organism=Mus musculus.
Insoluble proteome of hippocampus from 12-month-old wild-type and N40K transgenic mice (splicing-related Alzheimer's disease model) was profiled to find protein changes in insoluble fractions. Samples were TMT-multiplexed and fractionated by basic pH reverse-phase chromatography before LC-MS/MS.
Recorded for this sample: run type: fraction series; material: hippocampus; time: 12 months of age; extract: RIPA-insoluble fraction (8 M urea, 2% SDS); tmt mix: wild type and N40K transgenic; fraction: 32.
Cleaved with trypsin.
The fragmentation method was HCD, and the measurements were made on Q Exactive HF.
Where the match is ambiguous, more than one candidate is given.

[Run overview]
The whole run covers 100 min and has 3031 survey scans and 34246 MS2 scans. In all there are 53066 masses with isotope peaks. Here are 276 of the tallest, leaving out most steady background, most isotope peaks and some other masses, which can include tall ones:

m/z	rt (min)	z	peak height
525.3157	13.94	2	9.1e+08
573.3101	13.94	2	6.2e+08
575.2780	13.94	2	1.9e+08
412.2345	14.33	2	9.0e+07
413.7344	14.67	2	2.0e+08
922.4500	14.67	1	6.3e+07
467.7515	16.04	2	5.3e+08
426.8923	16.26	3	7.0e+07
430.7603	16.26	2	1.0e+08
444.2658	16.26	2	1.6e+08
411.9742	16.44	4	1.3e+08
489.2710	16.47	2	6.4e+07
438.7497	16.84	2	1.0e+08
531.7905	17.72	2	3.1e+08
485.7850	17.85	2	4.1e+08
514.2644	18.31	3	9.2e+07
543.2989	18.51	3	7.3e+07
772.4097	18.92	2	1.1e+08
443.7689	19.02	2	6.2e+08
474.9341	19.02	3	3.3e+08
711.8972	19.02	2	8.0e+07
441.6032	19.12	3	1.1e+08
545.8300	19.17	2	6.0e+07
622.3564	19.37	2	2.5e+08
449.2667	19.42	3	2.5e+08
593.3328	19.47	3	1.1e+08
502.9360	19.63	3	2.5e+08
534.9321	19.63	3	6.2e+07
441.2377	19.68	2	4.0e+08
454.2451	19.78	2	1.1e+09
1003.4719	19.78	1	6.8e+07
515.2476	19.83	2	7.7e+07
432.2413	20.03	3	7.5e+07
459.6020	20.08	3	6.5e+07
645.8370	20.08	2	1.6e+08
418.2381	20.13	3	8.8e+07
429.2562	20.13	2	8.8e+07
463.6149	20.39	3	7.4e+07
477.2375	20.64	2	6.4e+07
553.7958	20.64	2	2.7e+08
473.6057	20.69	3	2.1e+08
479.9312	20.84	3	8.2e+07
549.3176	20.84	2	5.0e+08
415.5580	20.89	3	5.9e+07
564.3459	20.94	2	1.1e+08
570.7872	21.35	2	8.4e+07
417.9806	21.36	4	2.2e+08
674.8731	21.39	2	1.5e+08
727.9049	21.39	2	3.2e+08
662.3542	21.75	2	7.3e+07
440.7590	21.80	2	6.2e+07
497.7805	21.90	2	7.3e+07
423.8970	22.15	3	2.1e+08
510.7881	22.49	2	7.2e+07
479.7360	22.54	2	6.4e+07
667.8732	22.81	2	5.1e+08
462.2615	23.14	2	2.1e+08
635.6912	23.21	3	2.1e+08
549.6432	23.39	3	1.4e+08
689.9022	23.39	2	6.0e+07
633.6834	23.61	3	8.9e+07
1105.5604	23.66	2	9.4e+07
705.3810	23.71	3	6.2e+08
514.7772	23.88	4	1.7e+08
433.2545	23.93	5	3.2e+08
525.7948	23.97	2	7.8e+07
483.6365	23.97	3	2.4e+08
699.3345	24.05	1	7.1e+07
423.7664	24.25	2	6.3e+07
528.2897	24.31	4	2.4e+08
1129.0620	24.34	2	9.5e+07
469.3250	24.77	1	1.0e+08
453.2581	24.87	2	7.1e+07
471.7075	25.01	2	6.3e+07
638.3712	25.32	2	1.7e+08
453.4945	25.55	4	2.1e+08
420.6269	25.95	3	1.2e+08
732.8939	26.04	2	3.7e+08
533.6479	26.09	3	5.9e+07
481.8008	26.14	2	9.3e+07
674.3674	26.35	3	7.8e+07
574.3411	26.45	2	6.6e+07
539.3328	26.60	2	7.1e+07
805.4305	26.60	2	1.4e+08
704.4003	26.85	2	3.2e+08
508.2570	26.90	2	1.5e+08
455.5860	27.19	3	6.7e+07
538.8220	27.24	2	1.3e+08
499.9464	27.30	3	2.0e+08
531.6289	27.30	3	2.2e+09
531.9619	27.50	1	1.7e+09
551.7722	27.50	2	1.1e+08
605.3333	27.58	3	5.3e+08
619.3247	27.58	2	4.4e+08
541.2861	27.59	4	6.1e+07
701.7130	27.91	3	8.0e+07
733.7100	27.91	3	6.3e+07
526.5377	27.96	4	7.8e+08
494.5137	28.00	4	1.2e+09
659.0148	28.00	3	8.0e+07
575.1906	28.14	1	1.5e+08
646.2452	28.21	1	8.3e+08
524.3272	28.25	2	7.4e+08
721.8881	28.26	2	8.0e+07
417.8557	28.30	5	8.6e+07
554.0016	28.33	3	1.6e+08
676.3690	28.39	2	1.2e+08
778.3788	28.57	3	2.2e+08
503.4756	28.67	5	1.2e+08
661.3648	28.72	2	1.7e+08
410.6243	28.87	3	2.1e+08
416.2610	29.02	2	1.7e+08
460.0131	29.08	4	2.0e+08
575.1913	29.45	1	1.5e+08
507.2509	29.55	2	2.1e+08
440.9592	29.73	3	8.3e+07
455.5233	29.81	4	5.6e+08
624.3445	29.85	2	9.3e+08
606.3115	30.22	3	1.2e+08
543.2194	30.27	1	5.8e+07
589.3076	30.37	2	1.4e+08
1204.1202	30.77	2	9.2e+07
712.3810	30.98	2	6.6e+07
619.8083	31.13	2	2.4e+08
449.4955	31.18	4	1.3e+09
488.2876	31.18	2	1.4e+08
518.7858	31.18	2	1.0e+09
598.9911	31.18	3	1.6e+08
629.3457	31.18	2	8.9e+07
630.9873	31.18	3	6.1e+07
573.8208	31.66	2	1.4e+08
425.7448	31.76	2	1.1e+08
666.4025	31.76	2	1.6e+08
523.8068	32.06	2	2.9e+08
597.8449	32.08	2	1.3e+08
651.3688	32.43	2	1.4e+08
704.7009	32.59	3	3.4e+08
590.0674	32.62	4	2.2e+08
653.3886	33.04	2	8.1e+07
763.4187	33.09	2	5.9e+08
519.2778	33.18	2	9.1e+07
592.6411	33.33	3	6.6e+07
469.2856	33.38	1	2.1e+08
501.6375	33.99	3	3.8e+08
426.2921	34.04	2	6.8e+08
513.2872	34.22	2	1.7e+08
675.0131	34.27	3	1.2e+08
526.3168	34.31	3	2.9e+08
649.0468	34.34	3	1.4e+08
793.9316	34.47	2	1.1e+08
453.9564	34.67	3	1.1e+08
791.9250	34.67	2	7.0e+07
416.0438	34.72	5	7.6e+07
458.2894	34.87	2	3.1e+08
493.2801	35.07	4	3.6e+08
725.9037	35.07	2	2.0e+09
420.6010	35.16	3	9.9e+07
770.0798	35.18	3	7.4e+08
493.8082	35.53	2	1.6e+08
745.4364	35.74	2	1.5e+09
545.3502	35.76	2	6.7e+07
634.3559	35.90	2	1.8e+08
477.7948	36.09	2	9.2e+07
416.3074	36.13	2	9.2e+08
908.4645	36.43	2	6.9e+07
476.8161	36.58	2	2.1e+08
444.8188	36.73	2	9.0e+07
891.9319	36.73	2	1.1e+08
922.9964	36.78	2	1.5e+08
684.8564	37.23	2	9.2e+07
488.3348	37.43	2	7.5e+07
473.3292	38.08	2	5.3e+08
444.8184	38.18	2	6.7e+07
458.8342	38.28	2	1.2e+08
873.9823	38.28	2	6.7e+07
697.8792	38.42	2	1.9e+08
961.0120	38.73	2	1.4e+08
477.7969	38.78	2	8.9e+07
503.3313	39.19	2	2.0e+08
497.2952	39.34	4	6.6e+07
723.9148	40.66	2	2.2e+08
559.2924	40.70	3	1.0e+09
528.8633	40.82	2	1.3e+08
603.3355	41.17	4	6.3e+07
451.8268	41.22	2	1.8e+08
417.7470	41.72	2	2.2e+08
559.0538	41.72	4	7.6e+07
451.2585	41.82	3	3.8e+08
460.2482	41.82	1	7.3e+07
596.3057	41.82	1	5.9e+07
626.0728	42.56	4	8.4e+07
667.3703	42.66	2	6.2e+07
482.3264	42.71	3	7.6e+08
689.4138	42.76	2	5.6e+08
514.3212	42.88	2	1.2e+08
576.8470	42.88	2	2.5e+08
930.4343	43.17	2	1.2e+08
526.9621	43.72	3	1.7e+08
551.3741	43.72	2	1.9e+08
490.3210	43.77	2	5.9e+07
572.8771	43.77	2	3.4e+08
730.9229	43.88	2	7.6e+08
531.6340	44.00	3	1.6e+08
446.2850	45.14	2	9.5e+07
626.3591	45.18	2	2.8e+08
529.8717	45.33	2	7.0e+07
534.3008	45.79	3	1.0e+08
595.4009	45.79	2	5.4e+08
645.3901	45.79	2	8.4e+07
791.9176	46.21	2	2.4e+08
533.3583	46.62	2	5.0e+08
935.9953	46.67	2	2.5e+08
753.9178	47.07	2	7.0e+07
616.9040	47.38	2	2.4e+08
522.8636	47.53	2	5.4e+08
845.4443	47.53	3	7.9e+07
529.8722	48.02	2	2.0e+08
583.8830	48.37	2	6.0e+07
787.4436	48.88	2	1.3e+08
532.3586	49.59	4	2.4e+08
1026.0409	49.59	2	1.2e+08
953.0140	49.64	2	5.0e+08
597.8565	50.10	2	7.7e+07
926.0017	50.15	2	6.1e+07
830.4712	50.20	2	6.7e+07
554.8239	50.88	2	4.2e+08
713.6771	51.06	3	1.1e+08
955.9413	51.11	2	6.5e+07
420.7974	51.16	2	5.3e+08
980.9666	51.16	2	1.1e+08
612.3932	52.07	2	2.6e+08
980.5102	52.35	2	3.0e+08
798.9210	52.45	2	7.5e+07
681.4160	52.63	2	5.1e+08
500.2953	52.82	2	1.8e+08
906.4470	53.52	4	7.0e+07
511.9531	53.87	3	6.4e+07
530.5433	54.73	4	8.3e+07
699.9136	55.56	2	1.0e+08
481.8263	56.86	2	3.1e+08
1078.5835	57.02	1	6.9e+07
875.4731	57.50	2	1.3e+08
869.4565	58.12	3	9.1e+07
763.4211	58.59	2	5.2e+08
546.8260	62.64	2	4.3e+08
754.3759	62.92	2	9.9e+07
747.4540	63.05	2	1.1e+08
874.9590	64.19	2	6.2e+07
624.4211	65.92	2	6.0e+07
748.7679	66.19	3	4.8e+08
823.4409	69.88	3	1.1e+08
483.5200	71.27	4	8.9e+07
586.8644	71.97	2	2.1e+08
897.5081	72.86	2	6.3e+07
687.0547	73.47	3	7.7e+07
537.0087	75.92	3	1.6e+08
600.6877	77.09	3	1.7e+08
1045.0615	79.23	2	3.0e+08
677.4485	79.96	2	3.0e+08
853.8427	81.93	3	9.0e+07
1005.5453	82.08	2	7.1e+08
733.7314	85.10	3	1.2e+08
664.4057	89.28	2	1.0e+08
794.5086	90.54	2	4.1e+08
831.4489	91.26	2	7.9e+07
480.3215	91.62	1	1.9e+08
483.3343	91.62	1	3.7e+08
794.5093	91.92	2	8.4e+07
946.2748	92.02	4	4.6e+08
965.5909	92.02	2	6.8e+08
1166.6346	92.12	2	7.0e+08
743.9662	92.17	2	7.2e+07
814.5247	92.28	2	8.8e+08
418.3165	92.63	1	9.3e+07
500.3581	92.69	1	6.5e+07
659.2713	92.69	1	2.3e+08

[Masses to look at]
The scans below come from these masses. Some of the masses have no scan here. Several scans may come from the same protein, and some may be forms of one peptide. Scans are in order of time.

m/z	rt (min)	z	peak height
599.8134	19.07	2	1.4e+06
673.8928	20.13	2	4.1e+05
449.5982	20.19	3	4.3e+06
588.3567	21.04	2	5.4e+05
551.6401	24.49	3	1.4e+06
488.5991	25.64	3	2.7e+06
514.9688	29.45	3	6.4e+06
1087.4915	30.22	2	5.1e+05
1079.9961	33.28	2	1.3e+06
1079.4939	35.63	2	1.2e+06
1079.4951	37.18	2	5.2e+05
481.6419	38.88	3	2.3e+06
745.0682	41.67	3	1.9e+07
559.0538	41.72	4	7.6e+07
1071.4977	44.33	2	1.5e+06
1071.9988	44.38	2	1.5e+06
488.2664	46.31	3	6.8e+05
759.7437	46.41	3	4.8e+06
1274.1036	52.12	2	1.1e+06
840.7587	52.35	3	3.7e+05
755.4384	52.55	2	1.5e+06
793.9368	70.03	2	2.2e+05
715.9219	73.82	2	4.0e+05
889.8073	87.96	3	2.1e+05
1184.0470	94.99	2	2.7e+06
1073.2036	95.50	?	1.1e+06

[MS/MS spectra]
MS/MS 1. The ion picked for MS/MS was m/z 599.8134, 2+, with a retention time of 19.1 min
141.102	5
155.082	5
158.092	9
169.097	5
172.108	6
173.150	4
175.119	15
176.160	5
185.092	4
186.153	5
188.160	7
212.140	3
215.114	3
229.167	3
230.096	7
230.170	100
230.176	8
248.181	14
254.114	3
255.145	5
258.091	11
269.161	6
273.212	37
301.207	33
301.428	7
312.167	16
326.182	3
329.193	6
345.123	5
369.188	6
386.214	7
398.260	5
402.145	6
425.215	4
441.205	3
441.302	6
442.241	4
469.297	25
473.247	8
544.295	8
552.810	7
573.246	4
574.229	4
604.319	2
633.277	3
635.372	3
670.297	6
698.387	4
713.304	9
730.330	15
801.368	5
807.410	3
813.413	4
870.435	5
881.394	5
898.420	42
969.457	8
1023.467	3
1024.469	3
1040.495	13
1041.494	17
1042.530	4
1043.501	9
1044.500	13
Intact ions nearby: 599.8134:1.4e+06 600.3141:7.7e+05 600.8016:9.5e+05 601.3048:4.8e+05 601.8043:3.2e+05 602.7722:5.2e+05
Annotation: {"tag ion": 230.17, "y(9)": 898.42, "a(1)": 273.21, "b(1)": 301.21, "b(3)": 469.30, "y(3)-NH3": 312.17, "y(1)": 175.12, "y(7)": 730.33, "PC[Carbamidomethyl] internal": 258.09, "y(7)-NH3": 713.30, "y(1)-NH3": 158.09, "y(5)": 473.25, "y(4)": 386.21, "PC[Carbamidomethyl]-CO internal": 230.10, "a(3)": 441.30, "y(3)": 329.19, "y(4)-NH3": 369.19, "PC[Carbamidomethyl]SG internal": 402.15, "PA-CO internal": 141.10, "GP internal": 155.08, "PC[Carbamidomethyl]S internal": 345.12, "PA internal": 169.10, "y(9)-NH3": 881.39, "b(2)": 398.26, "b(7)": 870.44, "y(8)": 801.37, "b(6)": 813.41, "y(9)-NH3++": 441.21, "y(2)-NH3": 215.11, "y(6)": 633.28}
First choice: [TMT6plex]-APAPC[Carbamidomethyl]SGPGR
Posterior probability: 99%
Source protein: Adhesion G protein-coupled receptor B1 (Adgrb1, Q3UHD1)

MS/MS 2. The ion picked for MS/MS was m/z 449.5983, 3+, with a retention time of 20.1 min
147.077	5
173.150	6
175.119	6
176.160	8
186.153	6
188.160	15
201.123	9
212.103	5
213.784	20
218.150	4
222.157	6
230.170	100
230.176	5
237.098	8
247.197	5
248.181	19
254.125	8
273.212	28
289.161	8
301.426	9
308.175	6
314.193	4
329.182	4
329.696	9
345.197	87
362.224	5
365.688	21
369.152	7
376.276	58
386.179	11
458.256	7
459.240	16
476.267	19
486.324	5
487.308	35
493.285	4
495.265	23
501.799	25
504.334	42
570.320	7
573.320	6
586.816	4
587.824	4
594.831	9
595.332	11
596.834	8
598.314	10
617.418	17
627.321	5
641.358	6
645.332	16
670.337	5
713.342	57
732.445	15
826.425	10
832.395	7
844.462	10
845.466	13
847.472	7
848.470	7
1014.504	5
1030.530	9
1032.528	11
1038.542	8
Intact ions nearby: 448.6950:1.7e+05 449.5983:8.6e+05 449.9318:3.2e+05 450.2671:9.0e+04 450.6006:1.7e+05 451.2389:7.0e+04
Annotation: {"tag ion": 230.17, "b(1)": 345.20, "y(1)": 376.28, "b(4)-NH3": 713.34, "y(2)": 504.33, "y(2)-NH3": 487.31, "y(6)++": 501.80, "b(4)++": 365.69, "y(3)": 617.42, "b(2)": 459.24, "y(4)": 732.45, "NRD internal": 386.18, "b(5)-NH3": 826.43, "b(3)-NH3": 598.31, "b(3)++": 308.18, "y(2)-H2O": 486.32, "y(6)-NH3++": 493.29}
First choice: [TMT6plex]-DNRDLQK[TMT6plex]
Posterior probability: 99%
Source protein: Spectrin beta chain, non-erythrocytic 1 (Sptbn1, Q62261)

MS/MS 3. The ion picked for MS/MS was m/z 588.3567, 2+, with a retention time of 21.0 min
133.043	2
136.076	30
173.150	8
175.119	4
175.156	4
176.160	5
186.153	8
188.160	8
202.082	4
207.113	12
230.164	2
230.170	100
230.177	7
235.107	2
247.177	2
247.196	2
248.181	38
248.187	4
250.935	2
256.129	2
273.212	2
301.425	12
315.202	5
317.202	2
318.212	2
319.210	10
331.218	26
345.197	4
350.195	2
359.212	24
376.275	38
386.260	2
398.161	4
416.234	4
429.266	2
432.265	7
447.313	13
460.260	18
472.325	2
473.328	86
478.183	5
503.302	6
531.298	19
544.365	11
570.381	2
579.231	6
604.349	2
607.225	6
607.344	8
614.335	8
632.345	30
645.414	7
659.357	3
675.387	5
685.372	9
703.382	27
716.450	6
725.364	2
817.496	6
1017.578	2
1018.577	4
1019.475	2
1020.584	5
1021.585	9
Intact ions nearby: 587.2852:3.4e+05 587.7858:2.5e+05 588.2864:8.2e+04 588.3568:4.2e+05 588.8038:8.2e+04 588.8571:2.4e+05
Annotation: {"tag ion": 230.17, "y(2)": 473.33, "y(1)": 376.28, "b(4)": 632.35, "b(5)": 703.38, "a(1)": 331.22, "b(1)": 359.21, "b(3)": 531.30, "b(2)": 460.26, "y(3)": 544.37, "b(5)-H2O": 685.37, "b(4)-H2O": 614.34, "y(4)": 645.41, "a(2)": 432.27, "y(6)": 817.50, "a(3)": 503.30, "y(5)": 716.45, "a(5)": 675.39, "a(4)": 604.35}
First choice: [TMT6plex]-ETATAPK[TMT6plex]
Posterior probability: 99%
Source protein: Leucine zipper putative tumor suppressor 2 (Lzts2, Q91YU6)

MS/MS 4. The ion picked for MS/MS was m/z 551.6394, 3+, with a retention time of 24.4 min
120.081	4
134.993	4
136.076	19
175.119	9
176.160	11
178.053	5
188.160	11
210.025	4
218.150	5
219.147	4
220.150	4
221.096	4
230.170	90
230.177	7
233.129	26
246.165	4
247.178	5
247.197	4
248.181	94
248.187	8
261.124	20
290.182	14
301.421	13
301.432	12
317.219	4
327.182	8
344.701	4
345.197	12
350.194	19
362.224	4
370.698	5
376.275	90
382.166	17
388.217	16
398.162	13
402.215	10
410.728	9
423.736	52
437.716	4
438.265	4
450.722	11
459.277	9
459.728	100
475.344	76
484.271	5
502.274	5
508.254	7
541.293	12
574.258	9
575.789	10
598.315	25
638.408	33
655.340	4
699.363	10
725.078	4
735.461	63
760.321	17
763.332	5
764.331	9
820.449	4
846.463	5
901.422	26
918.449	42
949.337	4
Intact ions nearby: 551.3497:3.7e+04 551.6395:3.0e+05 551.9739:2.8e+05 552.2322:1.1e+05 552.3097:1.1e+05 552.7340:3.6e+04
Annotation: {"b(7)++": 459.73, "y(1)": 376.28, "tag ion": 230.17, "y(2)": 475.34, "y(4)": 735.46, "b(7)": 918.45, "y(3)": 638.41, "PY-CO internal": 233.13, "b(7)-NH3": 901.42, "b(4)-NH3": 598.32, "PY internal": 261.12, "immonium Y": 136.08, "b(1)": 345.20, "b(3)-NH3": 541.29, "b(7)-H2O++": 450.72, "b(6)++": 402.22, "b(5)-NH3": 699.36, "b(8)++": 508.25, "b(2)-NH3": 484.27}
First choice: [TMT6plex]-DRGGTSDPYVK[TMT6plex]
Posterior probability: 99%
Source protein: Multiple C2 and transmembrane domain-containing protein 1 (Mctp1, E9PV86)

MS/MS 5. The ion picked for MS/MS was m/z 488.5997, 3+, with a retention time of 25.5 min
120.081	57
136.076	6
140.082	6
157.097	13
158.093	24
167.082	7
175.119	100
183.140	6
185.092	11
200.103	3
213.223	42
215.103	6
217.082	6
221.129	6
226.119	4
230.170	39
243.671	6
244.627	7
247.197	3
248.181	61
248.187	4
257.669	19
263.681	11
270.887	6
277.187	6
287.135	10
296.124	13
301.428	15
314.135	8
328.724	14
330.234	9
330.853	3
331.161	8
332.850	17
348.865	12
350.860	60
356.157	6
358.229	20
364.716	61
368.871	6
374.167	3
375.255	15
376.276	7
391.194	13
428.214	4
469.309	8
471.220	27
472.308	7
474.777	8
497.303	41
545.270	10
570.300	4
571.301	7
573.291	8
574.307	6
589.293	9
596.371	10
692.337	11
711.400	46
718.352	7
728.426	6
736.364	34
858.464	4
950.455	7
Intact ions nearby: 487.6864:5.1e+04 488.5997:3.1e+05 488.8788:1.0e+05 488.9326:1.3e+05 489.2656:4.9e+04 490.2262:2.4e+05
Annotation: {"y(1)": 175.12, "b(4)++": 364.72, "immonium F": 120.08, "b(4)-NH3": 711.40, "b(2)-NH3": 497.30, "tag ion": 230.17, "y(6)": 736.36, "y(4)-NH3": 471.22, "y(1)-NH3": 158.09, "b(1)": 358.23, "b(2)++": 257.67, "PS-CO internal": 157.10, "y(3)": 391.19, "PSE-H2O internal": 296.12, "PS internal": 185.09, "b(3)-NH3": 596.37, "y(9)-NH3++": 545.27, "y(2)-NH3": 287.14, "a(1)": 330.23, "y(5)": 589.29, "PSE internal": 314.14, "y(4)++": 244.63, "y(6)-H2O": 718.35, "PS-H2O internal": 167.08, "y(8)": 950.46, "SE internal": 217.08, "b(4)": 728.43, "VD internal": 215.10, "b(5)-NH3": 858.46, "y(3)-NH3": 374.17}
First choice: [TMT6plex]-QRVDFTPSER
Posterior probability: 99%
Source protein: Vacuolar protein sorting-associated protein 18 homolog (Vps18, Q8R307)

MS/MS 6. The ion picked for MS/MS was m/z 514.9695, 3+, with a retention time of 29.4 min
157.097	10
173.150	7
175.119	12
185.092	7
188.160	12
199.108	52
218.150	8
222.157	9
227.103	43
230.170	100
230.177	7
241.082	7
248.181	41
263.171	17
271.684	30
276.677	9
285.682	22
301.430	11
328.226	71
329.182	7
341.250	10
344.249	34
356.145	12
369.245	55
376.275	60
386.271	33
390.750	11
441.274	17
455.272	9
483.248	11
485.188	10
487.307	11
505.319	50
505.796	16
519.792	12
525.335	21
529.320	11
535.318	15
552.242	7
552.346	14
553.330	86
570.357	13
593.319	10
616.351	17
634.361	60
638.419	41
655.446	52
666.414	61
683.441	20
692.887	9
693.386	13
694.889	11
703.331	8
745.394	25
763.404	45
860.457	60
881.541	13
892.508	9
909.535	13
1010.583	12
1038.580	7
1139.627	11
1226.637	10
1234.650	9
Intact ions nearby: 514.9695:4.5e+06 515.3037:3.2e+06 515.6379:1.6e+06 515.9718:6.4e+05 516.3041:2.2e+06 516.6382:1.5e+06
Annotation: {"tag ion": 230.17, "b(3)-NH3": 553.33, "b(4)-NH3": 666.41, "y(3)": 634.36, "y(5)": 860.46, "y(1)": 376.28, "PE-CO internal": 199.11, "a(4)": 655.45, "y(2)": 505.32, "y(4)": 763.40, "PE internal": 227.10, "b(1)": 386.27, "y(4)-H2O": 745.39, "b(3)++": 285.68, "b(4)": 683.44, "y(3)-H2O": 616.35, "b(3)-H2O": 552.35, "a(6)": 881.54, "b(6)": 909.54, "b(3)": 570.36, "b(7)++": 519.79, "PEE internal": 356.15, "a(7)": 1010.58, "b(5)++": 390.75, "y(2)-H2O": 487.31, "PEEE internal": 485.19, "PS-CO internal": 157.10, "b(6)++": 455.27, "b(3)-H2O++": 276.68, "b(6)-NH3": 892.51, "b(7)": 1038.58, "PS internal": 185.09}
First choice: [TMT6plex]-RPSLPEEEK[TMT6plex]
Posterior probability: 99%
Source protein: Adhesion G protein-coupled receptor B1 (Adgrb1, Q3UHD1)

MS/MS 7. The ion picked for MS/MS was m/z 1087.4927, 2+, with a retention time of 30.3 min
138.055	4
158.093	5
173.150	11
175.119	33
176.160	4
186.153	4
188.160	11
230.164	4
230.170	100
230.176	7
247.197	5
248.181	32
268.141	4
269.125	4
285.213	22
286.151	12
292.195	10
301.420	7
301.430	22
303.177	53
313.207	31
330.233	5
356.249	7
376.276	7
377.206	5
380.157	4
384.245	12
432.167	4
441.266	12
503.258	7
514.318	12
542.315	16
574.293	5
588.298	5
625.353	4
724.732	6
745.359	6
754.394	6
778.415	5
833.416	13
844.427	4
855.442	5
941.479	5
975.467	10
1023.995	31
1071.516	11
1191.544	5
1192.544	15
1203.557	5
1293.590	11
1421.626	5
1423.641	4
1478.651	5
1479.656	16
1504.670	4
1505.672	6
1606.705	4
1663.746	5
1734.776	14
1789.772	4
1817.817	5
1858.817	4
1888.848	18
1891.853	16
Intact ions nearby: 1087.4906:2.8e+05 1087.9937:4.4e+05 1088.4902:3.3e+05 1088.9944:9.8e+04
Annotation: {"tag ion": 230.17, "y(2)": 303.18, "y(1)": 175.12, "b(12)-CH4SO": 1479.66, "b(4)-CH4SO": 542.32, "b(3)-CH4SO": 441.27, "b(2)-CH4SO": 384.25, "y(2)-NH3": 286.15, "y(9)": 975.47, "y(4)": 503.26, "y(7)": 745.36, "y(14)-CH4SO isotope": 1505.67, "b(1)": 377.21, "y(11)": 1191.54, "b(4)-H2O": 588.30, "y(5)": 574.29, "y(1)-NH3": 158.09, "y(13)": 1421.63, "y(14)-CH4SO": 1504.67, "y(8)": 844.43}
First choice: [TMT6plex]-M[Oxidation]AGTM[Oxidation]ETSEMVNGAAEQR
Posterior probability: 99%
Source protein: Spectrin beta chain, non-erythrocytic 1 (Sptbn1, Q62261)

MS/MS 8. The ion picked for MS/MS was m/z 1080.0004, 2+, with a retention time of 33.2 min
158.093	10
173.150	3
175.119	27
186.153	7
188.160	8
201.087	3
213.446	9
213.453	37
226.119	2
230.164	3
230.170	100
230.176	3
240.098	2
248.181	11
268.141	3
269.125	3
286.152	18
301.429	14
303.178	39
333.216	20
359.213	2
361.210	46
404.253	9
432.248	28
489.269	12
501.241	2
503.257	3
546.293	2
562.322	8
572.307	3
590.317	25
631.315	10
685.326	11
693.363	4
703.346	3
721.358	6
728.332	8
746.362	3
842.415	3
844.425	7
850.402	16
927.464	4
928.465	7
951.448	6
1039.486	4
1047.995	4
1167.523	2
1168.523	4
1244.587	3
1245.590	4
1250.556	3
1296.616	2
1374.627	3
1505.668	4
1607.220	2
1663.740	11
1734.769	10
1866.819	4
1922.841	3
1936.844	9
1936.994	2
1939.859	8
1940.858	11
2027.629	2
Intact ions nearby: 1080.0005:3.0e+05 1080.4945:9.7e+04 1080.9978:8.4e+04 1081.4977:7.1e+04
Annotation: {"tag ion": 230.17, "b(1)": 361.21, "y(2)": 303.18, "b(2)": 432.25, "y(1)": 175.12, "b(4)": 590.32, "a(1)": 333.22, "y(2)-NH3": 286.15, "b(6)": 850.40, "b(3)": 489.27, "y(6)": 631.32, "y(1)-NH3": 158.09, "a(2)": 404.25, "a(4)": 562.32, "y(7)-NH3": 728.33, "y(9)-CH4SO isotope": 928.47, "y(8)": 844.43, "b(7)": 951.45, "b(5)": 721.36, "b(9) isotope": 1168.52, "y(9)-CH4SO": 927.46, "a(5)": 693.36, "y(12)-CH4SO isotope": 1245.59, "y(12)-CH4SO": 1244.59, "b(4)-H2O": 572.31, "AE internal": 201.09, "y(4)": 503.26, "b(5)-H2O": 703.35, "b(10)-CH4SO": 1250.56, "b(9)": 1167.52}
First choice: [TMT6plex]-MAGTMETSEM[Oxidation]VNGAAEQR at M+1
Posterior probability: 99%
Source protein: Spectrin beta chain, non-erythrocytic 1 (Sptbn1, Q62261)

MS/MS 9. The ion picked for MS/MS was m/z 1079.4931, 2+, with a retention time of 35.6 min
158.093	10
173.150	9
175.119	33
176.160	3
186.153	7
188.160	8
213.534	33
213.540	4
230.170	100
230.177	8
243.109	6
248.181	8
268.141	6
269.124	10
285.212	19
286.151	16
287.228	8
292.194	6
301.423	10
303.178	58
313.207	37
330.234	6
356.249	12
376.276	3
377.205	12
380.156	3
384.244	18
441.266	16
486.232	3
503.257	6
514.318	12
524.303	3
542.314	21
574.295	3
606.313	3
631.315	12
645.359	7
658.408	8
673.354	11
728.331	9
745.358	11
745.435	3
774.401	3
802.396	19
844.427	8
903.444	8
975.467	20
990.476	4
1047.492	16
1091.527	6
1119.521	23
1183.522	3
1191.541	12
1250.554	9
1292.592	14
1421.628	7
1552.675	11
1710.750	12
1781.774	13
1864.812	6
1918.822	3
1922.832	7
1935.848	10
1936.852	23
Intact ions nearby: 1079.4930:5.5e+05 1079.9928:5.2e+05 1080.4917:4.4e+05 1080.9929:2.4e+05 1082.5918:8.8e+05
Relative to scan 7, the neutral mass is about 16.00 Da lighter. The peaks in common include that scan's y(2), y(4), y(5), y(7), y(8), y(9), y(11) and y(13).
Annotation: {"tag ion": 230.17, "y(2)": 303.18, "y(1)": 175.12, "b(9)-CH4SO": 1119.52, "b(4)-CH4SO": 542.31, "y(9)": 975.47, "b(6)-CH4SO": 802.40, "b(2)-CH4SO": 384.24, "b(3)-CH4SO": 441.27, "y(2)-NH3": 286.15, "prec-CH4SO++": 1047.49, "y(12)": 1292.59, "y(17)": 1781.77, "b(1)": 377.21, "y(6)": 631.32, "y(11)": 1191.54, "y(16)": 1710.75, "y(14)": 1552.68, "y(7)": 745.36, "b(5)-CH4SO": 673.35, "y(1)-NH3": 158.09, "b(10)-CH4SO": 1250.55, "y(7)-NH3": 728.33, "y(8)": 844.43, "b(7)-CH4SO": 903.44, "y(13)": 1421.63, "NGA internal": 243.11, "y(4)": 503.26, "b(8)-CH4SO": 990.48, "y(5)": 574.30, "y(4)-NH3": 486.23, "b(9)": 1183.52, "b(4)": 606.31}
First choice: [TMT6plex]-M[Oxidation]AGTMETSEMVNGAAEQR
Posterior probability: 99%
Source protein: Spectrin beta chain, non-erythrocytic 1 (Sptbn1, Q62261)

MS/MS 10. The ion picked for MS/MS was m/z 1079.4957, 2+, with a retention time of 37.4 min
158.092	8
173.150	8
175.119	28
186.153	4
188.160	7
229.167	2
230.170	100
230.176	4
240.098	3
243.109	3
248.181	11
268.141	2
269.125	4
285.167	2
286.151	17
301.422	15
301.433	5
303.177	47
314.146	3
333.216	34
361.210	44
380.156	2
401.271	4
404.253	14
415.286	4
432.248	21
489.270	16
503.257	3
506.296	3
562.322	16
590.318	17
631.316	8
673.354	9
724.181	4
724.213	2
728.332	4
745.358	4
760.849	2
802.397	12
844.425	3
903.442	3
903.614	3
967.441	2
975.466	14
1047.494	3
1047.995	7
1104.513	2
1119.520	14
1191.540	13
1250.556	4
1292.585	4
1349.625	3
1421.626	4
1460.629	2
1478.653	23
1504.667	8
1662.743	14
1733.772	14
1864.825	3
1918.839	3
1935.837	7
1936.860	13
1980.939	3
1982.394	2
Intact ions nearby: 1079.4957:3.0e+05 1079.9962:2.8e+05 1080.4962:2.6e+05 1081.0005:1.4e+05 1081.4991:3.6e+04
The same precursor as scan 9, but 2 min later. A modification may sit on another residue here, which would move the fragments between the two sites. Recurring here: that scan's y(4), y(6), y(7), y(8), y(9), y(11), y(12) and y(13).
Annotation: {"tag ion": 230.17, "y(2)": 303.18, "b(1)": 361.21, "a(1)": 333.22, "y(1)": 175.12, "b(2)": 432.25, "b(4)": 590.32, "y(2)-NH3": 286.15, "a(4)": 562.32, "b(3)": 489.27, "b(9)-CH4SO": 1119.52, "y(17)-CH4SO": 1733.77, "a(2)": 404.25, "y(9)": 975.47, "y(16)-CH4SO": 1662.74, "y(11)": 1191.54, "b(6)-CH4SO": 802.40, "b(5)-CH4SO": 673.35, "y(1)-NH3": 158.09, "y(6)": 631.32, "y(14)-CH4SO": 1504.67, "prec-CH4SO++ isotope": 1048.00, "y(7)-NH3": 728.33, "y(12)": 1292.59, "y(7)": 745.36, "b(10)-CH4SO": 1250.56, "y(13)": 1421.63, "prec-CH4SO++": 1047.49, "y(4)": 503.26, "b(7)-CH4SO": 903.44, "y(8)": 844.43, "b(11)-CH4SO": 1349.63, "NGAA internal": 314.15, "NGA internal": 243.11, "y(10)": 1104.51, "b(7)": 967.44, "y(2)-H2O": 285.17}
First choice: [TMT6plex]-MAGTM[Oxidation]ETSEMVNGAAEQR
Posterior probability: 99%
Source protein: Spectrin beta chain, non-erythrocytic 1 (Sptbn1, Q62261)

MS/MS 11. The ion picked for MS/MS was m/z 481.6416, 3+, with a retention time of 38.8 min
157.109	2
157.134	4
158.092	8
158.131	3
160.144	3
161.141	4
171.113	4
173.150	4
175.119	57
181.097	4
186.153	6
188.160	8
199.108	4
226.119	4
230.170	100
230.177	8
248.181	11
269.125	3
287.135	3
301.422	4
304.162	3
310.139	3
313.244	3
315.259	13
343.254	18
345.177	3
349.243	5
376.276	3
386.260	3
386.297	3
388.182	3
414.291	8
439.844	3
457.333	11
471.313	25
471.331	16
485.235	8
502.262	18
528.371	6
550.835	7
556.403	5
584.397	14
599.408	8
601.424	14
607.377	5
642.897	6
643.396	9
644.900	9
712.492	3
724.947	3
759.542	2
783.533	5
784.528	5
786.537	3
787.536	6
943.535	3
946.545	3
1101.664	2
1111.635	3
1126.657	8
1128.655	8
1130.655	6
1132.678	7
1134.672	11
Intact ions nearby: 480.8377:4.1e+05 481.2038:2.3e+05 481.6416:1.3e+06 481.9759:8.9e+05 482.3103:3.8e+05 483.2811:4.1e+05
Annotation: {"tag ion": 230.17, "y(1)": 175.12, "b(3)": 471.31, "y(4)": 502.26, "b(1)": 343.25, "b(5)++": 471.33, "b(4)": 584.40, "a(1)": 315.26, "y(4)-NH3": 485.24, "y(1)-NH3": 158.09, "b(2)": 414.29, "AGLK[TMT6plex] internal": 599.41, "y(8)++": 550.84, "GLK[TMT6plex] internal": 528.37, "a(4)": 556.40, "y(2)-NH3": 287.14, "a(2)": 386.30, "y(2)": 304.16, "y(3)-NH3": 388.18, "y(1)-H2O": 157.11}
First choice: [TMT6plex]-LAGLK[TMT6plex]PTER
Posterior probability: 99%
Source protein: Vacuolar protein sorting-associated protein 18 homolog (Vps18, Q8R307)

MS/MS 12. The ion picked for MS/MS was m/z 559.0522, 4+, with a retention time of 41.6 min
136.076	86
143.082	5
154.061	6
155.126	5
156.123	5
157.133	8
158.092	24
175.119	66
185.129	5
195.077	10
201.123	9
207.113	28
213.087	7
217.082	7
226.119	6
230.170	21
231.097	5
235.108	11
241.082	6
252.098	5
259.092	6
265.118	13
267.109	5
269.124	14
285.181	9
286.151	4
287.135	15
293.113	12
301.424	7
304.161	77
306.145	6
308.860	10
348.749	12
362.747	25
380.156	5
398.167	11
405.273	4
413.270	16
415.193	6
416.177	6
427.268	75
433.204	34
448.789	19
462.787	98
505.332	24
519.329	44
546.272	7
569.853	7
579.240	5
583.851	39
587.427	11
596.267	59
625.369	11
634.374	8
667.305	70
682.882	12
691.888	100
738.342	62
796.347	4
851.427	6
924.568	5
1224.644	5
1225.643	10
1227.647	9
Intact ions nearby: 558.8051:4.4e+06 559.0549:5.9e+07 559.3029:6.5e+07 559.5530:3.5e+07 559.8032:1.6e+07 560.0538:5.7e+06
Annotation: {"b(8)++": 691.89, "b(4)++": 462.79, "immonium Y": 136.08, "y(2)": 304.16, "b(3)++": 427.27, "y(5)": 667.31, "y(1)": 175.12, "y(6)": 738.34, "y(4)": 596.27, "b(5)++": 519.33, "b(6)++": 583.85, "y(3)": 433.20, "AY-CO internal": 207.11, "b(2)++": 362.75, "y(1)-NH3": 158.09, "tag ion": 230.17, "y(2)-NH3": 287.14, "YE-CO internal": 265.12, "YE internal": 293.11, "b(8)-H2O++": 682.88, "b(7)-H2O++": 625.37, "AY internal": 235.11, "b(1)": 587.43, "b(4)+++": 308.86, "b(3)+++": 285.18, "b(7)++": 634.37, "AI-CO internal": 157.13, "ET-H2O internal": 213.09, "TD internal": 217.08, "EE-H2O internal": 241.08, "y(3)-H2O": 415.19, "EE internal": 259.09, "y(7)": 851.43, "y(3)-NH3": 416.18, "AAY internal": 306.15, "AI internal": 185.13, "AA internal": 143.08, "y(4)-NH3": 579.24, "ET internal": 231.10, "b(4)": 924.57, "HE internal": 267.11, "y(2)-H2O": 286.15}
First choice: [TMT6plex]-K[TMT6plex]HEAIETDIAAYEER
Posterior probability: 99%
Source protein: Spectrin beta chain, non-erythrocytic 1 (Sptbn1, Q62261)

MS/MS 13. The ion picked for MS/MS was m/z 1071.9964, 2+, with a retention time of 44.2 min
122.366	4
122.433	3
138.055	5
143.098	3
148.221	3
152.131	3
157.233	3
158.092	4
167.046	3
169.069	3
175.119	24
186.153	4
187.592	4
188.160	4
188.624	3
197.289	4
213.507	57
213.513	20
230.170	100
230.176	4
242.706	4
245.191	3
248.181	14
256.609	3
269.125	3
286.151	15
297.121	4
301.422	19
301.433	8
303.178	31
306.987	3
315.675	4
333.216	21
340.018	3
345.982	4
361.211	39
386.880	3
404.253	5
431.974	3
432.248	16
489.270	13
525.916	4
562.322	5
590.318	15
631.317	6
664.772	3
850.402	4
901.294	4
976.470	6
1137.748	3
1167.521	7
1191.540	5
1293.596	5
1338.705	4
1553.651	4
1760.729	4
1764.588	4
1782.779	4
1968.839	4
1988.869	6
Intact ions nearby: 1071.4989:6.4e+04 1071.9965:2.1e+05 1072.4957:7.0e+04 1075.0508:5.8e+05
Compared with scan 9, this peptide measures about 14.99 Da lighter. Shared peaks include scan 9's y(1), y(2) and y(6).
Annotation: {"tag ion": 230.17, "b(1)": 361.21, "y(2)": 303.18, "y(1)": 175.12, "a(1)": 333.22, "b(2)": 432.25, "b(4)": 590.32, "y(2)-NH3": 286.15, "b(3)": 489.27, "b(9)": 1167.52, "y(6)": 631.32, "a(2)": 404.25, "a(4)": 562.32, "y(1)-NH3": 158.09, "b(6)": 850.40, "y(17)": 1782.78, "y(14)": 1553.65, "b(17)": 1968.84}
First choice: [TMT6plex]-MAGTMETSEMVN[Deamidated]GAAEQR
Posterior probability: 75%
Alternatives: [TMT6plex]-MAGTMETSEMVNGAAEQR at M+1, probability 10%
A deamidated peptide is hard to tell from a heavier isotope of the unmodified one.
Source protein: Spectrin beta chain, non-erythrocytic 1 (Sptbn1, Q62261)

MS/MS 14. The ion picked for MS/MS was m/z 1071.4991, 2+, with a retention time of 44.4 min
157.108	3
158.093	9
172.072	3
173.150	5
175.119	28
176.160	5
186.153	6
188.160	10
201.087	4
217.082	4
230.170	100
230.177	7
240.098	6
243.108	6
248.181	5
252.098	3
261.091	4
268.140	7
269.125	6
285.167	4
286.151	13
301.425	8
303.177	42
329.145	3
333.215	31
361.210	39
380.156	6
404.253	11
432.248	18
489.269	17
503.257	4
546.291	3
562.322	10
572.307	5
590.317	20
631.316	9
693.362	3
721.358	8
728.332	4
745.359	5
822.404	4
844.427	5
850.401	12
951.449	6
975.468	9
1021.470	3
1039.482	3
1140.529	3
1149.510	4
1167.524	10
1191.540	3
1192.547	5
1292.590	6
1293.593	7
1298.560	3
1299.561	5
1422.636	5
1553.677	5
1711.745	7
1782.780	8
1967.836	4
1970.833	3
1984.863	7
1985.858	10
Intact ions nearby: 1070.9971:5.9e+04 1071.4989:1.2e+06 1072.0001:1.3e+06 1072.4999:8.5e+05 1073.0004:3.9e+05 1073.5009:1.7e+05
Against scan 9, this peptide measures about 15.99 Da lighter. Recurring here: scan 9's y(2), y(4), y(6), y(7), y(8), y(9), y(11) and y(12). Moved by the same mass: scan 9's b(1) to 361.21, b(4) to 590.32, b(9) to 1167.52.
Annotation: {"tag ion": 230.17, "y(2)": 303.18, "b(1)": 361.21, "a(1)": 333.22, "y(1)": 175.12, "b(4)": 590.32, "b(2)": 432.25, "b(3)": 489.27, "y(2)-NH3": 286.15, "b(6)": 850.40, "a(2)": 404.25, "a(4)": 562.32, "b(9)": 1167.52, "y(6)": 631.32, "y(9)": 975.47, "y(1)-NH3": 158.09, "b(5)": 721.36, "y(12) isotope": 1293.59, "b(7)": 951.45, "NGA internal": 243.11, "y(12)": 1292.59, "y(7)": 745.36, "b(10) isotope": 1299.56, "y(8)": 844.43, "b(4)-H2O": 572.31, "AE internal": 201.09, "a(6)": 822.40, "y(4)": 503.26, "y(7)-NH3": 728.33, "b(9)-H2O": 1149.51, "ME internal": 261.09, "y(2)-H2O": 285.17, "SE internal": 217.08, "b(10)": 1298.56, "a(5)": 693.36, "AEQ internal": 329.15, "y(1)-H2O": 157.11, "y(11)": 1191.54, "NG internal": 172.07}
First choice: [TMT6plex]-MAGTMETSEMVNGAAEQR
Posterior probability: 99%
Source protein: Spectrin beta chain, non-erythrocytic 1 (Sptbn1, Q62261)

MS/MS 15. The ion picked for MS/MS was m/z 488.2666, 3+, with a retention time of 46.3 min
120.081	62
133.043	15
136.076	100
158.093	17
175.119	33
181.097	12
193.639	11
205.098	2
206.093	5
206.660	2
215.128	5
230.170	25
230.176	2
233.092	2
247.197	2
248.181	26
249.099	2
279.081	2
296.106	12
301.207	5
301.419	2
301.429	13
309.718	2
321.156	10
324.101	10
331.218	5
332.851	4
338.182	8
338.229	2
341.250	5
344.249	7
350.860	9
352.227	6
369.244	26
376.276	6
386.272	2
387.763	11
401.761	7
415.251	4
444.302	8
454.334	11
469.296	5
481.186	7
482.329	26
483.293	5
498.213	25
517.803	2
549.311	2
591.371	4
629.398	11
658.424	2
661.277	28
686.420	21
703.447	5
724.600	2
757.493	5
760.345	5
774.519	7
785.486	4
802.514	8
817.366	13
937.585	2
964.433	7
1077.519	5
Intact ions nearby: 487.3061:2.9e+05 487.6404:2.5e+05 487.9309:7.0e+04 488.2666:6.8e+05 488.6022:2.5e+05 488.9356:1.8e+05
Annotation: {"immonium Y": 136.08, "immonium F": 120.08, "y(1)": 175.12, "y(4)": 661.28, "b(2)-NH3": 482.33, "tag ion": 230.17, "y(3)": 498.21, "b(4)-NH3": 686.42, "y(1)-NH3": 158.09, "immonium C(cam)": 133.04, "y(6)": 817.37, "YC[Carbamidomethyl]-CO internal": 296.11, "b(1)++": 193.64, "b(3)-NH3": 629.40, "YC[Carbamidomethyl] internal": 324.10, "y(2)-NH3": 321.16, "y(2)": 338.18, "b(5)": 802.51, "a(5)": 774.52, "y(3)-NH3": 481.19, "y(7)": 964.43, "b(5)++": 401.76, "b(4)++": 352.23, "y(5)": 760.35, "b(4)": 703.45, "y(8)": 1077.52, "b(6)++": 483.29, "b(5)-NH3": 785.49, "b(1)": 386.27, "FG internal": 205.10}
First choice: [TMT6plex]-RLFGVYC[Carbamidomethyl]YR
Posterior probability: 99%
Source protein: Hyaluronan and proteoglycan link protein 4 (Hapln4, Q80WM4)

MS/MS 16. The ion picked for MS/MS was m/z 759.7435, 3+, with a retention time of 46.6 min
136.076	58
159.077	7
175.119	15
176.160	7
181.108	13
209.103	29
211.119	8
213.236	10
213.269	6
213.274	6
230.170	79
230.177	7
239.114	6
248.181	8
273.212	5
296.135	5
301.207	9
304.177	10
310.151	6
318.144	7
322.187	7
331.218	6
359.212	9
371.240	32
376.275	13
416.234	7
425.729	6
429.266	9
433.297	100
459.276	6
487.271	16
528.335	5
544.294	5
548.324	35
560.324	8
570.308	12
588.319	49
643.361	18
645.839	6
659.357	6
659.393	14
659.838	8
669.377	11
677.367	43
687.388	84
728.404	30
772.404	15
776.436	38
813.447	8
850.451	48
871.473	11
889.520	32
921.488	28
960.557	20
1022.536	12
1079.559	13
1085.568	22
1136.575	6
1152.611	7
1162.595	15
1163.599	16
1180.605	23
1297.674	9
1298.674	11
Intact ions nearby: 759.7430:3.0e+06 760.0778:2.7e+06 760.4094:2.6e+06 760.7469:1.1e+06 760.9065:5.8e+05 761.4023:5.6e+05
Annotation: {"y(2)": 433.30, "b(5)": 687.39, "tag ion": 230.17, "immonium Y": 136.08, "b(4)": 588.32, "b(6)": 850.45, "y(4)": 677.37, "y(5)": 776.44, "y(3)": 548.32, "y(6)": 889.52, "HA internal": 209.10, "b(7)": 921.49, "b(10)": 1180.61, "y(7)": 960.56, "b(3)": 487.27, "b(10)-H2O isotope": 1163.60, "b(10)-H2O": 1162.60, "a(5)": 659.39, "y(1)": 376.28, "HA-CO internal": 181.11, "b(9)": 1079.56, "b(8)": 1022.54, "b(4)-H2O": 570.31, "b(5)-H2O": 669.38, "b(1)": 359.21, "a(4)": 560.32, "TH-CO internal": 211.12, "HAL internal": 322.19, "b(2)": 416.23, "a(10)": 1152.61, "TG internal": 159.08, "a(3)": 459.28, "TH internal": 239.11, "a(1)": 331.22, "y(4)-H2O": 659.36, "THA internal": 310.15, "GTH internal": 296.14}
First choice: [TMT6plex]-EGATVYATGTHALVEDGK[TMT6plex]
Posterior probability: 99%
Source protein: Pyrroline-5-carboxylate reductase 2 (Pycr2, Q922Q4)

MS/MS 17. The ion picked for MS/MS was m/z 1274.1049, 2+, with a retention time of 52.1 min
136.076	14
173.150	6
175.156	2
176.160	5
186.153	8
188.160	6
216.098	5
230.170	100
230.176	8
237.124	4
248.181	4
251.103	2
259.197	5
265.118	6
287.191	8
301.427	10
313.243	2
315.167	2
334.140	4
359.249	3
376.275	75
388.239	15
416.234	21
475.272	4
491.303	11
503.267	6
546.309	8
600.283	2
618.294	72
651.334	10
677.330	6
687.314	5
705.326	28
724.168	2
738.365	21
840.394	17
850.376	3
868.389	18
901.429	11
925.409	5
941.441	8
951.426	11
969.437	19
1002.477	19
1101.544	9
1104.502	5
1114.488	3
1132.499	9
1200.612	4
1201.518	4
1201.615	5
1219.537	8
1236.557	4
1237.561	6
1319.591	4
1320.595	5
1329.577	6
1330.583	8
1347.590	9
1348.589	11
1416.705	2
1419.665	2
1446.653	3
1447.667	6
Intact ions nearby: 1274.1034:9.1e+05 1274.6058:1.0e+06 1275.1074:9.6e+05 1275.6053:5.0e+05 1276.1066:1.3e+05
Annotation: {"tag ion": 230.17, "y(1)": 376.28, "b(4)": 618.29, "b(5)": 705.33, "y(4)": 738.37, "b(2)": 416.23, "y(6)": 1002.48, "b(7)": 969.44, "b(6)": 868.39, "a(6)": 840.39, "a(2)": 388.24, "immonium Y": 136.08, "b(7)-H2O": 951.43, "y(5)": 901.43, "b(10) isotope": 1348.59, "y(2)": 491.30, "y(3)": 651.33, "b(10)": 1347.59, "b(8)": 1132.50, "y(7)": 1101.54, "b(1)": 287.19, "b(10)-H2O isotope": 1330.58, "b(9)": 1219.54, "a(7)": 941.44, "b(3)": 503.27, "a(5)": 677.33, "b(11) isotope": 1447.67, "b(10)-H2O": 1329.58, "YT internal": 265.12, "y(8) isotope": 1201.62, "SQ internal": 216.10, "a(8)": 1104.50, "a(1)": 259.20, "a(10) isotope": 1320.60, "b(5)-H2O": 687.31, "a(10)": 1319.59, "a(3)": 475.27, "b(9)-H2O": 1201.52, "YT-CO internal": 237.12, "y(8)": 1200.61, "b(8)-H2O": 1114.49, "b(6)-H2O": 850.38, "b(11)": 1446.65, "y(1)-NH3": 359.25, "SQV internal": 315.17, "SY internal": 251.10, "b(4)-H2O": 600.28}
First choice: [TMT6plex]-GESDSYTYSQVVTYSC[Carbamidomethyl]DK[TMT6plex]
Posterior probability: 99%
Source protein: Complement decay-accelerating factor, GPI-anchored (Cd55, Q61475)

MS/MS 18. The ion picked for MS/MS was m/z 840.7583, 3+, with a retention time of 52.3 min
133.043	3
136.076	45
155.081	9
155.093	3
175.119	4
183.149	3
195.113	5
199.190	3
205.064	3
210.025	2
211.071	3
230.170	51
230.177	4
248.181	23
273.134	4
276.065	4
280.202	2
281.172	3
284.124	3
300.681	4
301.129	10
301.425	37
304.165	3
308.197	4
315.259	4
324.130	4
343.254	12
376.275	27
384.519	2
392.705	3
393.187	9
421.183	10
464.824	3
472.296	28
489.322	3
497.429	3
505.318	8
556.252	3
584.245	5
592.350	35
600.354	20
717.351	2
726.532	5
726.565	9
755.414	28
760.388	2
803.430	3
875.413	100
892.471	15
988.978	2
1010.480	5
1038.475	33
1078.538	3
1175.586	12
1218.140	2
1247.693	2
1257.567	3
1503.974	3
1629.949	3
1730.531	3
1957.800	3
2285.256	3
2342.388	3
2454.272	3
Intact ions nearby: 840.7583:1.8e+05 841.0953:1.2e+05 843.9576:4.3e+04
Annotation: {"b(5)": 875.41, "tag ion": 230.17, "immonium Y": 136.08, "y(3)": 592.35, "b(6)": 1038.48, "y(4)": 755.41, "b(2)": 472.30, "y(1)": 376.28, "b(3)": 600.35, "y(5)": 892.47, "y(8)": 1175.59, "b(1)": 343.25, "PGEH internal": 421.18, "HY internal": 301.13, "PG internal": 155.08, "y(2)": 505.32, "a(6)": 1010.48, "PGEHY internal": 584.25, "PP internal": 195.11, "a(1)": 315.26, "C[Carbamidomethyl]D internal": 276.07, "PPL internal": 308.20, "GEH internal": 324.13, "HY-CO internal": 273.13, "y(7)": 1078.54, "PGE internal": 284.12, "immonium C(cam)": 133.04, "b(4)": 760.39}
First choice: [TMT6plex]-IEQC[Carbamidomethyl]DYPPLPGEHYSEK[TMT6plex]
Posterior probability: 99%
Source protein: Serine/threonine-protein kinase Nek6 (Nek6, Q9ES70)

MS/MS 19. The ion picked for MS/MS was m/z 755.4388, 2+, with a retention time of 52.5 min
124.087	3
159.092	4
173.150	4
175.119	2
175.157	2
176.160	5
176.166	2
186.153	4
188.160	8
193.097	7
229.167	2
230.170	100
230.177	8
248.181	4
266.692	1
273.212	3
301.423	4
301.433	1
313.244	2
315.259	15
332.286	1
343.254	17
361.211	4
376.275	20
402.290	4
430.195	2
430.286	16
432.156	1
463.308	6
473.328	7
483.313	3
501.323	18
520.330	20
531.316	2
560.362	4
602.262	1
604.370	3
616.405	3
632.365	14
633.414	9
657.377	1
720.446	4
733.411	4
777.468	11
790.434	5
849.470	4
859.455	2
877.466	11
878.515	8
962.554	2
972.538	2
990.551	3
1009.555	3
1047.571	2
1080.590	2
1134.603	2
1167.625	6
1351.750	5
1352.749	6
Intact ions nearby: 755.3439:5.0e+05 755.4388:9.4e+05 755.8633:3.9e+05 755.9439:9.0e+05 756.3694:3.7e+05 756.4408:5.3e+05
Annotation: {"tag ion": 230.17, "y(1)": 376.28, "y(3)": 520.33, "b(3)": 501.32, "b(1)": 343.25, "b(2)": 430.29, "a(1)": 315.26, "b(4)": 632.37, "y(6)": 777.47, "b(7)": 877.47, "y(4)": 633.41, "y(7)": 878.52, "a(3)": 473.33, "y(2)": 463.31, "y(10)": 1167.63, "b(6)": 790.43, "y(5)": 720.45, "b(5)": 733.41, "a(7)": 849.47, "a(2)": 402.29, "b(8)": 990.55, "y(8)": 1009.56, "a(4)": 604.37, "b(3)-H2O": 483.31, "b(8)-H2O": 972.54, "b(7)-H2O": 859.46, "y(9)": 1080.59, "b(9)": 1047.57, "a(8)": 962.55, "b(10)": 1134.60}
First choice: [TMT6plex]-LSAMTGSIGSK[TMT6plex]
Posterior probability: 99%
Source protein: Signal-induced proliferation-associated 1-like protein 3 (Sipa1l3, G3X9J0)

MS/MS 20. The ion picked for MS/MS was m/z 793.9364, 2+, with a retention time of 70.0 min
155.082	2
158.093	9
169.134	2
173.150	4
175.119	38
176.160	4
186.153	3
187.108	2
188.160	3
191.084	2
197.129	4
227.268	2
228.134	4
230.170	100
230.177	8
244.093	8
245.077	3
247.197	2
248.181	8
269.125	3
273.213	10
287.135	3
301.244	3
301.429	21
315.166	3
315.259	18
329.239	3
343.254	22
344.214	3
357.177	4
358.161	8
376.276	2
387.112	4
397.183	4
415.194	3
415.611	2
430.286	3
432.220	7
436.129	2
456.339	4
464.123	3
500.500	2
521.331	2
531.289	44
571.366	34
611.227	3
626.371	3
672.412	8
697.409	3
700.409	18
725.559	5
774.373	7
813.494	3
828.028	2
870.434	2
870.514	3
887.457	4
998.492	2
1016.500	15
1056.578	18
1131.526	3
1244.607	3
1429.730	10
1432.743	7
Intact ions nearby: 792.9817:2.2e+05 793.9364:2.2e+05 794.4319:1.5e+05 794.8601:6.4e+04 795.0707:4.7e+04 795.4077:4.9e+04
Annotation: {"tag ion": 230.17, "y(4)": 531.29, "y(1)": 175.12, "b(3)": 571.37, "b(1)": 343.25, "a(1)": 315.26, "b(4)": 700.41, "b(8)": 1056.58, "y(9)": 1016.50, "y(1)-NH3": 158.09, "GAD internal": 244.09, "LDE internal": 358.16, "a(4)": 672.41, "y(7)": 774.37, "y(3)": 432.22, "VQ internal": 228.13, "y(8)": 887.46, "b(2)": 456.34, "VQE internal": 357.18, "y(3)-NH3": 415.19, "b(6)": 870.51, "y(2)-NH3": 287.14, "b(5)": 813.49, "y(11)": 1244.61, "DE internal": 245.08, "y(10)": 1131.53, "y(9)-H2O": 998.49, "y(8)-NH3": 870.43}
First choice: [TMT6plex]-ILDEIGADVQER
Posterior probability: 99%
Source protein: Pyrroline-5-carboxylate reductase 2 (Pycr2, Q922Q4)

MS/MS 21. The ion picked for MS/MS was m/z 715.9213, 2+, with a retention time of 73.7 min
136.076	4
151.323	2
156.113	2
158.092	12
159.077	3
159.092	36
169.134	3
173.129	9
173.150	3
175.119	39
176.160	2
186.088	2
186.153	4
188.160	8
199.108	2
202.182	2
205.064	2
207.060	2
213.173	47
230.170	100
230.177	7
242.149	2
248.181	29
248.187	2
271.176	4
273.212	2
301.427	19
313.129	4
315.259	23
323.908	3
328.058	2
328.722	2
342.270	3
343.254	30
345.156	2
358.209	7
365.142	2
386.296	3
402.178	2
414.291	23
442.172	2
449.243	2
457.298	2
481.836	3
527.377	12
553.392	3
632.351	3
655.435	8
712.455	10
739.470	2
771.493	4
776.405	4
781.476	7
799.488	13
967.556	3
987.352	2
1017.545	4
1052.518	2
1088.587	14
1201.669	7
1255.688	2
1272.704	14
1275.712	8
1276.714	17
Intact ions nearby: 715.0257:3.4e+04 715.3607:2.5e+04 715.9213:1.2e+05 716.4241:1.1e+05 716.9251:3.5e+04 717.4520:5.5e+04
Annotation: {"tag ion": 230.17, "y(1)": 175.12, "immonium W": 159.09, "b(1)": 343.25, "a(1)": 315.26, "b(2)": 414.29, "y(10)": 1088.59, "b(6)": 799.49, "y(1)-NH3": 158.09, "b(3)": 527.38, "b(5)": 712.46, "b(4)": 655.44, "y(3)-NH3": 358.21, "b(6)-H2O": 781.48, "y(2)-NH3": 271.18, "a(6)": 771.49, "y(7)": 776.41, "y(9)": 1017.55, "y(5)": 632.35, "a(2)": 386.30, "b(7)-H2O": 967.56, "AS internal": 159.08, "LQ internal": 242.15, "SWA internal": 345.16, "QG internal": 186.09, "GSWA internal": 402.18}
First choice: [TMT6plex]-IALQGSWASLR
Posterior probability: 99%
Source protein: Voltage-dependent T-type calcium channel subunit alpha (Cacna1i, E9Q7P2)

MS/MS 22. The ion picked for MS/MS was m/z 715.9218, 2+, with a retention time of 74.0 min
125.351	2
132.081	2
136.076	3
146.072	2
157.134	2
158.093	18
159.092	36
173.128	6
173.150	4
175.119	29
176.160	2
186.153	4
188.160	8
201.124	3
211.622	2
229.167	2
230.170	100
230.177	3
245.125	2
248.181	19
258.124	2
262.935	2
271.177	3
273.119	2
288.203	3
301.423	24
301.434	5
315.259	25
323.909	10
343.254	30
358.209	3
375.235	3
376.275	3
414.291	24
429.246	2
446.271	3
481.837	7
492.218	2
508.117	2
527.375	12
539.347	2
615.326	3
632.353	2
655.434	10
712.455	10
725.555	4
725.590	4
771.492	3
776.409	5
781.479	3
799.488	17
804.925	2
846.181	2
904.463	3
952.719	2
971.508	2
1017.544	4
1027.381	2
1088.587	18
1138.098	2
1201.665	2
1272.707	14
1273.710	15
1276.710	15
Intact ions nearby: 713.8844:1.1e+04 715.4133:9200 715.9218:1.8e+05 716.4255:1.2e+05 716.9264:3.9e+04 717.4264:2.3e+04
The same precursor as scan 21 and at about the same time. Shared peaks include scan 21's b(4), b(5), b(6), y(1), y(5), y(7), y(9) and y(10).
Annotation: {"tag ion": 230.17, "immonium W": 159.09, "b(1)": 343.25, "y(1)": 175.12, "a(1)": 315.26, "b(2)": 414.29, "y(10)": 1088.59, "y(1)-NH3": 158.09, "b(6)": 799.49, "b(3)": 527.38, "b(5)": 712.46, "b(4)": 655.43, "SL-CO internal": 173.13, "y(7)": 776.41, "y(9)": 1017.54, "a(6)": 771.49, "y(4)": 446.27, "y(8)": 904.46, "SL internal": 201.12, "y(2)-NH3": 271.18, "y(2)": 288.20, "b(6)-H2O": 781.48, "y(5)-NH3": 615.33, "y(3)-NH3": 358.21, "y(3)": 375.24, "y(5)": 632.35, "y(4)-NH3": 429.25, "WA internal": 258.12, "QGS internal": 273.12}
First choice: [TMT6plex]-IALQGSWASLR
Posterior probability: 99%
Source protein: Voltage-dependent T-type calcium channel subunit alpha (Cacna1i, E9Q7P2)

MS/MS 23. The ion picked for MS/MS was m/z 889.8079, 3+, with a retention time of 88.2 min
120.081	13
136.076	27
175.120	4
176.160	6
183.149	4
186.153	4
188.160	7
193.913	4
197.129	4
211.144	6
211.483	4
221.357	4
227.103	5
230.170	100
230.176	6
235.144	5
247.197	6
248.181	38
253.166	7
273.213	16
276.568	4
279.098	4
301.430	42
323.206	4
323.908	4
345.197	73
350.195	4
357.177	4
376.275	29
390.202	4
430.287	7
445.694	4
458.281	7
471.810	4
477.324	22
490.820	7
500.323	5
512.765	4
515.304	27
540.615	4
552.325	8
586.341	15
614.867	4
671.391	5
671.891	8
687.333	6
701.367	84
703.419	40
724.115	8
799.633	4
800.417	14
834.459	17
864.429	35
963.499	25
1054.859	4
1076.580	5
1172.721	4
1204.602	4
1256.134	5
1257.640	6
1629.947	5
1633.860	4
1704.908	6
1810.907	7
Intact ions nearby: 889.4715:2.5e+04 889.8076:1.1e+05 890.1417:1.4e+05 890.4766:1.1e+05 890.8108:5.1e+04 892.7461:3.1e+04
Annotation: {"tag ion": 230.17, "b(5)": 701.37, "b(1)": 345.20, "y(4)": 703.42, "b(6)": 864.43, "y(1)": 376.28, "b(3)": 515.30, "immonium Y": 136.08, "b(7)": 963.50, "y(2)": 477.32, "y(5)": 834.46, "b(4)": 586.34, "y(7)++": 552.33, "b(2)": 458.28, "a(2)": 430.29, "y(12)": 1704.91, "b(8)": 1076.58, "PE internal": 227.10, "LGAD internal": 357.18, "DY internal": 279.10}
First choice: [TMT6plex]-DLGADYVLTEEELRMPETK[TMT6plex]
Posterior probability: 99%
Source protein: Enoyl-[acyl-carrier-protein] reductase, mitochondrial (Mecr, Q9DCS3)

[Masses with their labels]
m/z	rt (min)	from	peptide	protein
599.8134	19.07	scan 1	[TMT6plex]-APAPC[Carbamidomethyl]SGPGR	Adgrb1
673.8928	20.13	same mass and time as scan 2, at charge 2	[TMT6plex]-DNRDLQK[TMT6plex]	Sptbn1
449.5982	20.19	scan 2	[TMT6plex]-DNRDLQK[TMT6plex]	Sptbn1
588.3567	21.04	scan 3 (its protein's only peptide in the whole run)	[TMT6plex]-ETATAPK[TMT6plex]	Lzts2 (rests on one peptide)
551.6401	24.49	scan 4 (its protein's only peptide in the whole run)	[TMT6plex]-DRGGTSDPYVK[TMT6plex]	Mctp1 (rests on one peptide)
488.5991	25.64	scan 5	[TMT6plex]-QRVDFTPSER	Vps18
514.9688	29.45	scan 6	[TMT6plex]-RPSLPEEEK[TMT6plex]	Adgrb1
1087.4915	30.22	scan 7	[TMT6plex]-M[Oxidation]AGTM[Oxidation]ETSEMVNGAAEQR	Sptbn1
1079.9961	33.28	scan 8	[TMT6plex]-MAGTMETSEM[Oxidation]VNGAAEQR at M+1	Sptbn1
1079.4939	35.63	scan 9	[TMT6plex]-M[Oxidation]AGTMETSEMVNGAAEQR	Sptbn1
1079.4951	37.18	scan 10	[TMT6plex]-MAGTM[Oxidation]ETSEMVNGAAEQR	Sptbn1
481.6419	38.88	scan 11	[TMT6plex]-LAGLK[TMT6plex]PTER	Vps18
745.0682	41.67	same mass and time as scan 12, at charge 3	[TMT6plex]-K[TMT6plex]HEAIETDIAAYEER	Sptbn1
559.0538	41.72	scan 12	[TMT6plex]-K[TMT6plex]HEAIETDIAAYEER	Sptbn1
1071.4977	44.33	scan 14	[TMT6plex]-MAGTMETSEMVNGAAEQR	Sptbn1
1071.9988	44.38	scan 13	[TMT6plex]-MAGTMETSEMVN[Deamidated]GAAEQR (uncertain)	Sptbn1
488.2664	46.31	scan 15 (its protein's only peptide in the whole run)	[TMT6plex]-RLFGVYC[Carbamidomethyl]YR	Hapln4 (rests on one peptide)
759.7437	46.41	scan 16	[TMT6plex]-EGATVYATGTHALVEDGK[TMT6plex]	Pycr2
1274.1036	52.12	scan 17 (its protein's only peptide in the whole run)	[TMT6plex]-GESDSYTYSQVVTYSC[Carbamidomethyl]DK[TMT6plex]	Cd55 (rests on one peptide)
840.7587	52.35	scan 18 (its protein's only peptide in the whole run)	[TMT6plex]-IEQC[Carbamidomethyl]DYPPLPGEHYSEK[TMT6plex]	Nek6 (rests on one peptide)
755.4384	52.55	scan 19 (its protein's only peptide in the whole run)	[TMT6plex]-LSAMTGSIGSK[TMT6plex]	Sipa1l3 (rests on one peptide)
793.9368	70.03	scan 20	[TMT6plex]-ILDEIGADVQER	Pycr2
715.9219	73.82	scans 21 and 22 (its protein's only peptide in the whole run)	[TMT6plex]-IALQGSWASLR	Cacna1i (rests on one peptide)
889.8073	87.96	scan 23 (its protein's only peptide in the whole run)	[TMT6plex]-DLGADYVLTEEELRMPETK[TMT6plex]	Mecr (rests on one peptide)
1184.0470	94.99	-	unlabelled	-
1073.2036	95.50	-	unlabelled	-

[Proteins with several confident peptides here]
- Scans 1 and 6: 2 peptides of Adhesion G protein-coupled receptor B1 (Adgrb1, Q3UHD1). These scans cover residues 89-98 and 1255-1263 of its 1582 residues.
- Scans 2, 7, 8, 9, 10, 12, 13 and 14: 3 peptides of Spectrin beta chain, non-erythrocytic 1 (Sptbn1, Q62261). These scans cover residues 463-477, 1273-1279 and 2140-2157 of its 2363 residues.
- Scans 5 and 11: 2 peptides of Vacuolar protein sorting-associated protein 18 homolog (Vps18, Q8R307). These scans cover residues 47-56 and 477-485 of its 973 residues.
- Scans 16 and 20: 2 peptides of Pyrroline-5-carboxylate reductase 2 (Pycr2, Q922Q4). These scans cover residues 78-89 and 130-147 of its 320 residues.